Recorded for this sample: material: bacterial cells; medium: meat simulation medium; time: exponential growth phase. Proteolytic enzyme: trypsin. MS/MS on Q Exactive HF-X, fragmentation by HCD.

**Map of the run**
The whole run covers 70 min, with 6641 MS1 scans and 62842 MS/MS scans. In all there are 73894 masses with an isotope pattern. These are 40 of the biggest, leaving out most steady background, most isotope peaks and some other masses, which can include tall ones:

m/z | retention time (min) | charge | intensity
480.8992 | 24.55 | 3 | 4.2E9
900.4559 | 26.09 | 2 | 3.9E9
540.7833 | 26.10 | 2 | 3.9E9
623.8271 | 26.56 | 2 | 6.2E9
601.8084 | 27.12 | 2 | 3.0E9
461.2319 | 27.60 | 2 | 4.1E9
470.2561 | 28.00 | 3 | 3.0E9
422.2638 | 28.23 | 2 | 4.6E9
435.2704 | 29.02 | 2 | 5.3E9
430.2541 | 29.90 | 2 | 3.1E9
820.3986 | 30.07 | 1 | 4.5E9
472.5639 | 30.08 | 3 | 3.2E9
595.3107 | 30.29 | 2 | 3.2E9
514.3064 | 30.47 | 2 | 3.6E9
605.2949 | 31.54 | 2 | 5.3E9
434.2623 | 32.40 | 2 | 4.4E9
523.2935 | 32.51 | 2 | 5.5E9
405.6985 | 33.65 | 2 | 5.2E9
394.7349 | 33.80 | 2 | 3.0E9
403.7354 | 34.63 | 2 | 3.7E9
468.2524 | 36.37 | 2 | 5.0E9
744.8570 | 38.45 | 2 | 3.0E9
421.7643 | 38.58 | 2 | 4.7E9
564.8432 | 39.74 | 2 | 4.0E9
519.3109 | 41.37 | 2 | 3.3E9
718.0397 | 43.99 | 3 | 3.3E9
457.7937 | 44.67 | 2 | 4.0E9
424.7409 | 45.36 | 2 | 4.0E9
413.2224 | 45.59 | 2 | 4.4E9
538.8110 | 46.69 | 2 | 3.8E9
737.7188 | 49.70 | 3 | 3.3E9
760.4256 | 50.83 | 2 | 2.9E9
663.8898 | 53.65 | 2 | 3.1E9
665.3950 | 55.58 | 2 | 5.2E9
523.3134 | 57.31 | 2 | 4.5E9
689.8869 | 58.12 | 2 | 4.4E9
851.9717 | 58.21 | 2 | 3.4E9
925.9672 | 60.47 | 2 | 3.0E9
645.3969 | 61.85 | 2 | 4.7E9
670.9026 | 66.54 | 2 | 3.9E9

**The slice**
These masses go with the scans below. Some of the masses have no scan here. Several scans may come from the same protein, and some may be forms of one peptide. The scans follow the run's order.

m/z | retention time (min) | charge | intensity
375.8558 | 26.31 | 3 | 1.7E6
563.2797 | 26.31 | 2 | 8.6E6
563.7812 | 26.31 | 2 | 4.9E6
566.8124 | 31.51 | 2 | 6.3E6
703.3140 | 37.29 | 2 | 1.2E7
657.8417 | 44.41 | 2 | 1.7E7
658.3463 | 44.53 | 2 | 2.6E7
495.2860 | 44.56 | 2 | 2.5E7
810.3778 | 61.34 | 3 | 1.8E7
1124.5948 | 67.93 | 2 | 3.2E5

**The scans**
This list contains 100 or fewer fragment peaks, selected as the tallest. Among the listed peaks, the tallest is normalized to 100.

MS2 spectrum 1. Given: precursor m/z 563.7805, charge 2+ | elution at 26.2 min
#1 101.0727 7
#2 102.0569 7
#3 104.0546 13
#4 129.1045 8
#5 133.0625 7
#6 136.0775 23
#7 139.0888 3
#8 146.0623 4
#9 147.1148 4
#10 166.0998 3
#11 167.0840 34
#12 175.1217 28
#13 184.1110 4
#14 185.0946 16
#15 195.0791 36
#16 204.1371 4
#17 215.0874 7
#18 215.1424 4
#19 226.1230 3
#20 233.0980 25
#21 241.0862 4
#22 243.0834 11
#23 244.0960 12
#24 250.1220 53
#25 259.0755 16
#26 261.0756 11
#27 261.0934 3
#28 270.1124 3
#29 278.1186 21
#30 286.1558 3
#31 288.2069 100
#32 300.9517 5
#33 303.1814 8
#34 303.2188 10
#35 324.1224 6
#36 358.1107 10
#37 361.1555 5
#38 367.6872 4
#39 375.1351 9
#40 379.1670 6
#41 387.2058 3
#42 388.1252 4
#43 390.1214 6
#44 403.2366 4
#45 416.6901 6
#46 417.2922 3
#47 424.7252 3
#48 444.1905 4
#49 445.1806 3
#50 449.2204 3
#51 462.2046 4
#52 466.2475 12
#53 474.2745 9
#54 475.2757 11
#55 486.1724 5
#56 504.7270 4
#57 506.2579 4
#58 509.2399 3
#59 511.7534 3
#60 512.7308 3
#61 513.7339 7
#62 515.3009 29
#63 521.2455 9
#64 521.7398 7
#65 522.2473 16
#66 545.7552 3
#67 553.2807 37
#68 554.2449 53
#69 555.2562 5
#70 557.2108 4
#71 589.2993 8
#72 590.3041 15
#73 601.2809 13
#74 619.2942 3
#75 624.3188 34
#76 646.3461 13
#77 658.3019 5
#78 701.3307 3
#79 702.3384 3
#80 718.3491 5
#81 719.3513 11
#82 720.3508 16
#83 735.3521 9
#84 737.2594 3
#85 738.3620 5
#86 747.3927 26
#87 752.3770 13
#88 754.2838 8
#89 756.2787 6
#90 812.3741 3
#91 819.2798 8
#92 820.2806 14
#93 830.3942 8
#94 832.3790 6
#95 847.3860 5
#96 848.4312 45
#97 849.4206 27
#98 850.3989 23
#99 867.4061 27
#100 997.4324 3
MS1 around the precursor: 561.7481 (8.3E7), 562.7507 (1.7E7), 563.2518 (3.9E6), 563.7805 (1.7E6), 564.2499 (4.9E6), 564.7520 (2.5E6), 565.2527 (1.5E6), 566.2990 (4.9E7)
Peaks accounted for: 104.0546 (Imm-M), 129.1045 (y1-H2O), 136.0775 (Imm-Y), 147.1148 (y1), 250.1220 (a2), 261.0934 (b2-NH3), 278.1186 (b2), 303.2188 (y2), 361.1555 (b3-H2O), 379.1670 (b3), 424.7252 (y7(2+)), 445.1806 (internal-TMPD), 462.2046 (b4-H2O), 506.2579 (y8(2+)), 515.3009 (y4), 646.3461 (y5), 747.3927 (y6)
Best match: NYTTMPDRK at M+1 - good

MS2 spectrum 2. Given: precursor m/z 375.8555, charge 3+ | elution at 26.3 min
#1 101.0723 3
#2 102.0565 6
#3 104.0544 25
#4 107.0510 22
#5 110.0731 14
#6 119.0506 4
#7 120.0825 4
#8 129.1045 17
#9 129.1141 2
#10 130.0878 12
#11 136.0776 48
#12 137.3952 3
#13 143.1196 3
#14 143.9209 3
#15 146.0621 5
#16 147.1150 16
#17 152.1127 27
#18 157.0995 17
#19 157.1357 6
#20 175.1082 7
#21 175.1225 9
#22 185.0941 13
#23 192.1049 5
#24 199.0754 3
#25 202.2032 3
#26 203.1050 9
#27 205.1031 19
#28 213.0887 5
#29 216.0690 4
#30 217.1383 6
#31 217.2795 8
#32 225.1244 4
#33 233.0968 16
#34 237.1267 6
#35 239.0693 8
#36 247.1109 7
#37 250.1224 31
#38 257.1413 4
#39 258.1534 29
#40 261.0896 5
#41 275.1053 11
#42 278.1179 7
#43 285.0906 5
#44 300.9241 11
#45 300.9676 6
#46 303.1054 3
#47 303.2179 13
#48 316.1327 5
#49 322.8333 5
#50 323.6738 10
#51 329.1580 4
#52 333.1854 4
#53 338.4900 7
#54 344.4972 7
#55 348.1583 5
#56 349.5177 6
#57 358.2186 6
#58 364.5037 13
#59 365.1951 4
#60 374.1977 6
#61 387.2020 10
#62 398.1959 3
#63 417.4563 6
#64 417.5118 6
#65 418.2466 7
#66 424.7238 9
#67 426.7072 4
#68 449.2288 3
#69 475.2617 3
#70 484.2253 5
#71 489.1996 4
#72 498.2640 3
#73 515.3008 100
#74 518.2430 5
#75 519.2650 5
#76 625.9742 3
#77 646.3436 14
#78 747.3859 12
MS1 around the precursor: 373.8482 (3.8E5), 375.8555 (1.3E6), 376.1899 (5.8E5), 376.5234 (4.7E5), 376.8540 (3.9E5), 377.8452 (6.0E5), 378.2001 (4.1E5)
Peaks accounted for: 104.0544 (Imm-M), 129.1045 (y1-H2O), 129.1141 (Imm-R), 130.0878 (y1-NH3), 136.0776 (Imm-Y), 147.1150 (y1), 152.1127 (y2(2+)), 175.1082 (internal-TT-CO), 185.0941 (internal-PD-CO), 203.1050 (internal-TT), 205.1031 (internal-TM-CO), 213.0887 (internal-PD), 233.0968 (internal-TM), 250.1224 (a2), 258.1534 (y4(2+)), 261.0896 (b2-NH3), 278.1179 (b2), 303.2179 (y2), 323.6738 (y5(2+)), 365.1951 (y6-H2O(2+)), 374.1977 (y6(2+)), 418.2466 (y3), 424.7238 (y7(2+)), 515.3008 (y4), 646.3436 (y5), 747.3859 (y6)
Best match: NYTTMPDRK - firm

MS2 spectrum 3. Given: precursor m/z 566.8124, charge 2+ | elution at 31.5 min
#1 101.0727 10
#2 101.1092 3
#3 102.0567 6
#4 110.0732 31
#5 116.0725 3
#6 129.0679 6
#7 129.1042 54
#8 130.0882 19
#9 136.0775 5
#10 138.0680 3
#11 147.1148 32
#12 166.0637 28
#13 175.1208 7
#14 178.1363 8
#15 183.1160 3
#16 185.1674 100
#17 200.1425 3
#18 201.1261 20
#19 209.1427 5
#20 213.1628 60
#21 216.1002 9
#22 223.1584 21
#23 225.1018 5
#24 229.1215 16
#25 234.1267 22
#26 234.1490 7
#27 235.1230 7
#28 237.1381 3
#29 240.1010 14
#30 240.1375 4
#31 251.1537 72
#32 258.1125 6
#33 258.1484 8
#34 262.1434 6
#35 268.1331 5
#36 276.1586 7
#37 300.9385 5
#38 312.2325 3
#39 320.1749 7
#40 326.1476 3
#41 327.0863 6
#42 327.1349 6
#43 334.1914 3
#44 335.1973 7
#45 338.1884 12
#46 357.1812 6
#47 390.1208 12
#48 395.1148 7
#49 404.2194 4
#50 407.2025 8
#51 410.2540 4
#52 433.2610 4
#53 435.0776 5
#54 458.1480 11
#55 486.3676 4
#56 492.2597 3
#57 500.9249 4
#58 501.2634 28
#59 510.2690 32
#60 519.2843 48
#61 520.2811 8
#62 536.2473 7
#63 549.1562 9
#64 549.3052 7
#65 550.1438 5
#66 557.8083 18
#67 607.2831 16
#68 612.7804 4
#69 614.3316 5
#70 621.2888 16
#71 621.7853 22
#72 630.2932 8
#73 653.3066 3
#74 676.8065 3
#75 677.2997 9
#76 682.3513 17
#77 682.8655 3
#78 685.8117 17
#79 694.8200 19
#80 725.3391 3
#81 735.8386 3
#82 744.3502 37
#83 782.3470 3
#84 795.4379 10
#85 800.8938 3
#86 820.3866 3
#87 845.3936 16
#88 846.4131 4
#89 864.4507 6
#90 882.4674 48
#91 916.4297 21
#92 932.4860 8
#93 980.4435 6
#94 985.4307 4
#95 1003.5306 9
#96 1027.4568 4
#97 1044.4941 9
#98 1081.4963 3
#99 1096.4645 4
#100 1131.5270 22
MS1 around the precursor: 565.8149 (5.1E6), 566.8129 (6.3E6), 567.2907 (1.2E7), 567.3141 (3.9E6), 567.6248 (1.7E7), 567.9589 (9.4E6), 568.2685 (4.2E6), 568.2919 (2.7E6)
Peaks accounted for: 101.1092 (Imm-K), 110.0732 (Imm-H), 129.1042 (y1-H2O), 130.0882 (y1-NH3), 136.0775 (Imm-Y), 147.1148 (y1), 223.1584 (a2), 234.1490 (y2), 251.1537 (b2), 320.1749 (b3-H2O), 335.1973 (y3), 338.1884 (b3), 404.2194 (y4-H2O), 433.2610 (b4-H2O), 501.2634 (y9-H2O(2+)), 510.2690 (y9(2+)), 519.2843 (y5), 557.8083 (prec-H2O(2+)), 682.3513 (y6), 795.4379 (y7), 864.4507 (y8-H2O), 882.4674 (y8)
Best match: LHSLYPSTSK - firm
Probably mixed in: VLVEQSQATHAEMEK, 3+, precursor 567.29. Ions: 213.1628 (b2), 276.1586 (y2), 312.2325 (b3), 407.2025 (y3), 536.2473 (y4), 607.2831 (y5), 744.3502 (y6), 845.3936 (y7), 916.4297 (y8), 1044.4941 (y9), 1131.5270 (y10)

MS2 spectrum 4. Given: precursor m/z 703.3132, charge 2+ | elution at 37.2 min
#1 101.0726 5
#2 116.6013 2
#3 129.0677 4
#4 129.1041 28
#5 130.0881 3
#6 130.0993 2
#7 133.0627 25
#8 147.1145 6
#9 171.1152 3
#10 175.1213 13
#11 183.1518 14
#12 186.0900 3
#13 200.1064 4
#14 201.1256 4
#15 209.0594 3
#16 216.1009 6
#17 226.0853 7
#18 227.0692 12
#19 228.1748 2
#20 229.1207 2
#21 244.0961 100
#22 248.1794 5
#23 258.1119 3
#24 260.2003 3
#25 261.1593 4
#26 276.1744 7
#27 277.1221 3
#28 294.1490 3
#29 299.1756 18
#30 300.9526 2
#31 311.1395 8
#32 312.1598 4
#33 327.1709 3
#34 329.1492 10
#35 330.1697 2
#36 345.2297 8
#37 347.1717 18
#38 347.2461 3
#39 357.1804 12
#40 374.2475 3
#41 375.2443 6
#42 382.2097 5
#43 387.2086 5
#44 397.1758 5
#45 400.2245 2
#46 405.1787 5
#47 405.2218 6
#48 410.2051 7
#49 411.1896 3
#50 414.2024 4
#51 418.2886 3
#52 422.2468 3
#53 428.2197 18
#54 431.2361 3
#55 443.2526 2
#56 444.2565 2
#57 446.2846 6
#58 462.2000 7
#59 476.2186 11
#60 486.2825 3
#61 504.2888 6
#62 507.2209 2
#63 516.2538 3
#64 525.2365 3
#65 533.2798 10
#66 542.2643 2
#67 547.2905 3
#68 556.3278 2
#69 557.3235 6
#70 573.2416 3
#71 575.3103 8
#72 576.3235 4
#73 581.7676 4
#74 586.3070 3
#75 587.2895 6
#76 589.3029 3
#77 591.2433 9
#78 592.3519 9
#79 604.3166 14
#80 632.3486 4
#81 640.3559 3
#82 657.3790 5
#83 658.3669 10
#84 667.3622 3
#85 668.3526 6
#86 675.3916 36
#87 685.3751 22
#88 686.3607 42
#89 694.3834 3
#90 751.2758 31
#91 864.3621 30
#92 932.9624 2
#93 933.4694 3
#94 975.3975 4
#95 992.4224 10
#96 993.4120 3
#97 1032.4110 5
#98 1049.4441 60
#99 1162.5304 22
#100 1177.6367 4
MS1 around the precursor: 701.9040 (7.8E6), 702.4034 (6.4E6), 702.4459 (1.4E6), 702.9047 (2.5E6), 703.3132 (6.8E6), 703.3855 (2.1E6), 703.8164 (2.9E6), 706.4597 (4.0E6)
Peaks accounted for: 101.0726 (Imm-Q), 171.1152 (internal-LG), 175.1213 (y1), 186.0900 (internal-GQ), 216.1009 (a2), 226.0853 (b2-H2O), 227.0692 (b2-NH3), 244.0961 (b2), 299.1756 (internal-QLG), 347.1717 (y3), 357.1804 (b3), 397.1758 (b4-NH3), 414.2024 (b4), 462.2000 (y4), 525.2365 (b5-NH3), 542.2643 (b5), 581.7676 (y10(2+)), 591.2433 (y5), 751.2758 (y6), 864.3621 (y7), 975.3975 (y8-NH3), 992.4224 (y8), 1032.4110 (y9-NH3), 1049.4441 (y9), 1162.5304 (y10)
Best match: DQLGQLC[Carbamidomethyl]EDGDR - firm

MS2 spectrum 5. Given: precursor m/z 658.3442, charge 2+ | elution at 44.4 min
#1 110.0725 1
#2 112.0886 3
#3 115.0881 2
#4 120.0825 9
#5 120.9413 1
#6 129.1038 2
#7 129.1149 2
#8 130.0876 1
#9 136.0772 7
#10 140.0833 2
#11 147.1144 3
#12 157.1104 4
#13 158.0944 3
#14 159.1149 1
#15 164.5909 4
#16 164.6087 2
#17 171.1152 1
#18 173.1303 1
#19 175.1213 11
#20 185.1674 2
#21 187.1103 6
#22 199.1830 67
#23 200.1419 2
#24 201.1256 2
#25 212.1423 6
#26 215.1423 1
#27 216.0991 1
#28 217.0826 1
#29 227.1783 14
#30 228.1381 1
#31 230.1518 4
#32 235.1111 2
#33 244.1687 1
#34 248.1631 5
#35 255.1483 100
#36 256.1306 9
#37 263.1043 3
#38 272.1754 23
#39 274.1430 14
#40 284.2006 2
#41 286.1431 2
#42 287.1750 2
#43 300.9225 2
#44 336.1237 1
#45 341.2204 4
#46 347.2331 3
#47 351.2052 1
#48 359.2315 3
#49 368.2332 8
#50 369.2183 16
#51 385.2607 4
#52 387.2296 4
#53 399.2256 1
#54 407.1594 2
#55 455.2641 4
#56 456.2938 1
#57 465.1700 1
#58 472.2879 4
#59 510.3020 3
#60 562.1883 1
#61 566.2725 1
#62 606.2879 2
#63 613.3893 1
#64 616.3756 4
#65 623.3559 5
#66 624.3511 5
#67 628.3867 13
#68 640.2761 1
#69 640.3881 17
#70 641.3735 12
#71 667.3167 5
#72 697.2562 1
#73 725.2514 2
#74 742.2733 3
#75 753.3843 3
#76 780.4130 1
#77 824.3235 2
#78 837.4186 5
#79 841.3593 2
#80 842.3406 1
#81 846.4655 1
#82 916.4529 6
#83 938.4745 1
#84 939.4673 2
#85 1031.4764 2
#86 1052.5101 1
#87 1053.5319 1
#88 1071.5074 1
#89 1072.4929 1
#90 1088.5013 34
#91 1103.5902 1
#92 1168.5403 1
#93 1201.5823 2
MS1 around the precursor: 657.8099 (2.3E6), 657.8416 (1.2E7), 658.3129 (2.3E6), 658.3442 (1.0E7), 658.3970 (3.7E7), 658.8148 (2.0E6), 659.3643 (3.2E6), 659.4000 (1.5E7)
Peaks accounted for: 129.1038 (y1-H2O), 130.0876 (y1-NH3), 136.0772 (Imm-Y), 147.1144 (y1), 199.1830 (a2), 227.1783 (b2), 230.1518 (y2-H2O), 248.1631 (y2), 284.2006 (b3), 286.1431 (internal-IGD), 336.1237 (internal-GDY), 347.2331 (y3), 399.2256 (b4), 407.1594 (internal-YEN), 465.1700 (internal-GDYE), 510.3020 (y4), 624.3511 (y5), 753.3843 (y6), 916.4529 (y7), 1031.4764 (y8), 1088.5013 (y9), 1201.5823 (y10)
Best match: LIGDYENYVTK at M+1 - firm

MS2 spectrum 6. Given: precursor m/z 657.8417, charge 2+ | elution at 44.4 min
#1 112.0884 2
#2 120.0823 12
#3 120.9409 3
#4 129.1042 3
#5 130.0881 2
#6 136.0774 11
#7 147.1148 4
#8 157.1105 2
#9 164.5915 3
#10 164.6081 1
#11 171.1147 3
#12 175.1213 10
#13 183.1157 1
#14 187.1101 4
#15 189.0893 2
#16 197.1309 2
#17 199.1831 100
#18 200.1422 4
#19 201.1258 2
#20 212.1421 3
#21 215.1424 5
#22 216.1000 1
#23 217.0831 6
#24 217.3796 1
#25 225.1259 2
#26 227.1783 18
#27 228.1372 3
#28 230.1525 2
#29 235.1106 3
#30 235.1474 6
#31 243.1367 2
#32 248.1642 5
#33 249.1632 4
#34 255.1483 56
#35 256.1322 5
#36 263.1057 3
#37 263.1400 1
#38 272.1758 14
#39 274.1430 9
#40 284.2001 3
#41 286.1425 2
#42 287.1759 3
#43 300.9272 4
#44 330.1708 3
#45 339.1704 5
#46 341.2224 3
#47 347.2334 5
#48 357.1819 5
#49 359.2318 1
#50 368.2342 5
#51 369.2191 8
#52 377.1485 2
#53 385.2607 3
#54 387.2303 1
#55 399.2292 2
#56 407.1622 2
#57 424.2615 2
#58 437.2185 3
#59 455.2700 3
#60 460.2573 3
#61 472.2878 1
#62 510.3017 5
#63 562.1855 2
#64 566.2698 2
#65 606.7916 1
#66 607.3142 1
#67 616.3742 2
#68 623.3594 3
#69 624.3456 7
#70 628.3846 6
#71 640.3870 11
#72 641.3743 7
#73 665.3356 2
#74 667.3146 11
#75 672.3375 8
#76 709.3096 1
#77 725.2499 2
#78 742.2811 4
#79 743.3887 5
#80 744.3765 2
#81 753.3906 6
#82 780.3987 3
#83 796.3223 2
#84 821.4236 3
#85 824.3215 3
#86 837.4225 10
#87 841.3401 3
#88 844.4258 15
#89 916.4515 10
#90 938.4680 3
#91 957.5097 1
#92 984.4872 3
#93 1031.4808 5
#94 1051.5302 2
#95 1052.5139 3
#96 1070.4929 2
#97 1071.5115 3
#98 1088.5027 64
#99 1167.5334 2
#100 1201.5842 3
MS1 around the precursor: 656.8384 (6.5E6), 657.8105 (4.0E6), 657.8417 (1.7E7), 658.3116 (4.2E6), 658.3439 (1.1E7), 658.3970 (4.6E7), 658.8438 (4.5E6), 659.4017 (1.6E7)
Peaks accounted for: 129.1042 (y1-H2O), 130.0881 (y1-NH3), 136.0774 (Imm-Y), 147.1148 (y1), 171.1147 (internal-IG), 183.1157 (internal-VT-H2O), 199.1831 (a2), 201.1258 (internal-VT), 227.1783 (b2), 230.1525 (y2-H2O), 235.1474 (internal-YV-CO), 248.1642 (y2), 263.1400 (internal-YV), 284.2001 (b3), 286.1425 (internal-IGD), 347.2334 (y3), 399.2292 (b4), 407.1622 (internal-YEN), 510.3017 (y4), 607.3142 (y5-NH3), 624.3456 (y5), 753.3906 (y6), 916.4515 (y7), 1031.4808 (y8), 1070.4929 (y9-H2O), 1088.5027 (y9), 1201.5842 (y10)
Best match: LIGDYENYVTK - firm
Probably mixed in: ELNITAPDVADR, 2+, precursor 657.35. Ions: 175.1213 (y1), 243.1367 (b2), 357.1819 (b3), 460.2573 (y4), 672.3375 (y6), 844.4258 (y8), 957.5097 (y9)

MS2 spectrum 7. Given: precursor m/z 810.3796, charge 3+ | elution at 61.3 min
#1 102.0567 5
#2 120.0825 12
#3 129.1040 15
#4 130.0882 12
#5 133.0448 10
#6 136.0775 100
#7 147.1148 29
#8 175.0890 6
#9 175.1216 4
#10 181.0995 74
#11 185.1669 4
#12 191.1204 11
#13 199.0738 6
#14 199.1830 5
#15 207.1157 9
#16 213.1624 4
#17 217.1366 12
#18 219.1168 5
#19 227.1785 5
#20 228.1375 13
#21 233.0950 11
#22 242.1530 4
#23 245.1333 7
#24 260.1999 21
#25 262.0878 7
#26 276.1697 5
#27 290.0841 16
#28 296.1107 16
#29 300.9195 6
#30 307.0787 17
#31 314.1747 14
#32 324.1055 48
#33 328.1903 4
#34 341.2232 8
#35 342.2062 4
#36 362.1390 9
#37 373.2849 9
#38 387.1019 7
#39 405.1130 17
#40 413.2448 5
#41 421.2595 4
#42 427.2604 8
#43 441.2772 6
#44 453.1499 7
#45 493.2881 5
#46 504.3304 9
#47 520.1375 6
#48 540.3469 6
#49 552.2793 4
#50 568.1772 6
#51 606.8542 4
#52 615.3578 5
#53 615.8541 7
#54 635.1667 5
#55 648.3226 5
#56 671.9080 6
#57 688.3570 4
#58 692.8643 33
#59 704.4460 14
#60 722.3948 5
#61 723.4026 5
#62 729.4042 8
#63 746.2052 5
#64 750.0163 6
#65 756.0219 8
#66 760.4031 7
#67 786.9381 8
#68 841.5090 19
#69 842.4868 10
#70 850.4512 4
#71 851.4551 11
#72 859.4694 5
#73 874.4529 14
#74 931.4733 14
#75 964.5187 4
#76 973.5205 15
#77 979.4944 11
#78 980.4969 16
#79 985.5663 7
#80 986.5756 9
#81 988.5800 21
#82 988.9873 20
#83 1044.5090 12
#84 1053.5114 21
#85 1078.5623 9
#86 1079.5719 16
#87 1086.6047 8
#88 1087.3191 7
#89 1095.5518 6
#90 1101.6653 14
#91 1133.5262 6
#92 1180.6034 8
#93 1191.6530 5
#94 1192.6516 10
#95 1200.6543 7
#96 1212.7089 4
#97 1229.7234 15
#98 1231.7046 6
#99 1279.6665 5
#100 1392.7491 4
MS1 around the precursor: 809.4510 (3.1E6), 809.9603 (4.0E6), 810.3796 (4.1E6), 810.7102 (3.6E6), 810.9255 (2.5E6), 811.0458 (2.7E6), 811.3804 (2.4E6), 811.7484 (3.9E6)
Peaks accounted for: 102.0567 (Imm-E), 120.0825 (Imm-F), 129.1040 (y1-H2O), 130.0882 (y1-NH3), 133.0448 (Imm-C(cam)), 136.0775 (Imm-Y), 147.1148 (y1), 199.1830 (internal-LL-CO), 227.1785 (internal-LL), 242.1530 (internal-IQ), 245.1333 (internal-IM), 260.1999 (y2), 262.0878 (internal-C[Carbamidomethyl]E-CO), 290.0841 (internal-C[Carbamidomethyl]E), 296.1107 (a2), 324.1055 (b2), 373.2849 (y3), 387.1019 (internal-C[Carbamidomethyl]ED-H2O), 405.1130 (internal-C[Carbamidomethyl]ED), 421.2595 (y7(2+)), 453.1499 (b3), 504.3304 (y4), 520.1375 (internal-DC[Carbamidomethyl]ED), 568.1772 (b4), 606.8542 (y10-NH3(2+)), 615.3578 (y10(2+)), 615.8541 (y10(2+) isotope), 671.9080 (y11(2+)), 704.4460 (y6), 756.0219 (y18(3+)), 786.9381 (y13(2+)), 841.5090 (y7), 851.4551 (y14(2+)), 931.4733 (y15(2+)), 988.5800 (y8), 988.9873 (y16(2+)), 1044.5090 (y17-H2O(2+)), 1053.5114 (y17(2+)), 1087.3191 (b8), 1101.6653 (y9), 1133.5262 (y18(2+)), 1212.7089 (y10-NH3), 1229.7234 (y10)
Best match: YC[Carbamidomethyl]EDC[Carbamidomethyl]EDDIQLFHSIMLLK - firm
Probably mixed in: VDVLLVEQGLFETR, 2+, precursor 809.46. Ions: 175.1216 (y1), 276.1697 (y2), 314.1747 (b3), 427.2604 (b4), 540.3469 (b5), 722.3948 (y6), 850.4512 (y7), 979.4944 (y8), 1078.5623 (y9), 1191.6530 (y10)

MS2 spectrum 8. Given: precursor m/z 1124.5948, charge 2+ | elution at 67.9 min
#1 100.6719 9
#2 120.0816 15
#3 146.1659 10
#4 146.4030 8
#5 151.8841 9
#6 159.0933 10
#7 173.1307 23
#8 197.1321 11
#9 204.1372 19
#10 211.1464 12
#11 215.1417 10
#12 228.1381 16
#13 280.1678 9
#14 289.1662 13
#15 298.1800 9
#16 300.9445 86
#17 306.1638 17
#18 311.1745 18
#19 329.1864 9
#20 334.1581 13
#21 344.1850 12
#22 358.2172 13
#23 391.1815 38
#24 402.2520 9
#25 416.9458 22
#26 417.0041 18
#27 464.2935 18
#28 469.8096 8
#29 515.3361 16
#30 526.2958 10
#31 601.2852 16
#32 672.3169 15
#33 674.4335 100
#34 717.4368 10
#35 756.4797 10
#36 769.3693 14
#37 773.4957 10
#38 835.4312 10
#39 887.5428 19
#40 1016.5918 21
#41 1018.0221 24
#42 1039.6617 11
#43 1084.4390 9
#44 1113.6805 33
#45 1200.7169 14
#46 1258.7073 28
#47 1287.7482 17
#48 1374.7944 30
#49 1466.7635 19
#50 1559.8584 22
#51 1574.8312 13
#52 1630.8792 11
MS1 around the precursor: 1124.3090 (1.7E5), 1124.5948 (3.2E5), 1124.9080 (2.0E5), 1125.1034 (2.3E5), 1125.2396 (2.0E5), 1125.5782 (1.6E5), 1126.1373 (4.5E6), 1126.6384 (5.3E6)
Peaks accounted for: 120.0816 (Imm-F), 159.0933 (Imm-W), 197.1321 (internal-VP), 204.1372 (y2), 211.1464 (internal-PL), 228.1381 (internal-LN), 306.1638 (a2), 311.1745 (internal-NVP), 334.1581 (b2), 358.2172 (internal-PLF), 391.1815 (b3), 464.2935 (y4), 601.2852 (b5-NH3), 672.3169 (b6-NH3), 674.4335 (y6), 756.4797 (y7-NH3), 773.4957 (y7), 887.5428 (y8), 1016.5918 (y9), 1258.7073 (y11), 1559.8584 (y14), 1630.8792 (y15)
Best match: WFGLNASDVEIENVPLFLGK - good
Probably mixed in: ITELSESLSSSPLFAGLLLNR, 2+, precursor 1124.13. Ions: 215.1417 (b2), 289.1662 (y2), 344.1850 (b3), 402.2520 (y3), 515.3361 (y4), 1374.7944 (y13)

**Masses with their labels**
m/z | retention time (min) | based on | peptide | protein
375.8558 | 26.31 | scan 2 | NYTTMPDRK | kup
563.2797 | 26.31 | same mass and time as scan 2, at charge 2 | NYTTMPDRK | kup
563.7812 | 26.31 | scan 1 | NYTTMPDRK at M+1 | kup
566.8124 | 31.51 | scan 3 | LHSLYPSTSK | kup
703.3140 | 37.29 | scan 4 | DQLGQLC[Carbamidomethyl]EDGDR | kup
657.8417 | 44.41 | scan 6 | LIGDYENYVTK | DUF1033 family protein (A0AAW9JRS5)
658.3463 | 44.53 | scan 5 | LIGDYENYVTK at M+1 | DUF1033 family protein (A0AAW9JRS5)
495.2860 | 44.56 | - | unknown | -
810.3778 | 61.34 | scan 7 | YC[Carbamidomethyl]EDC[Carbamidomethyl]EDDIQLFHSIMLLK | DUF1033 family protein (A0AAW9JRS5)
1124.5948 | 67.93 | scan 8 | WFGLNASDVEIENVPLFLGK | kup

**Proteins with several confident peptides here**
- Scans 1, 2, 3, 4 and 8: 4 peptides of Probable potassium transport system protein Kup (kup, A0AAW9JWQ3). These scans cover residues 339-348, 474-485, 588-596 and 639-658 of its 669 residues.
- Scans 5, 6 and 7: 2 peptides of DUF1033 family protein (RAK27_06550, A0AAW9JRS5). These scans cover residues 47-57 and 72-90 of its 104 residues.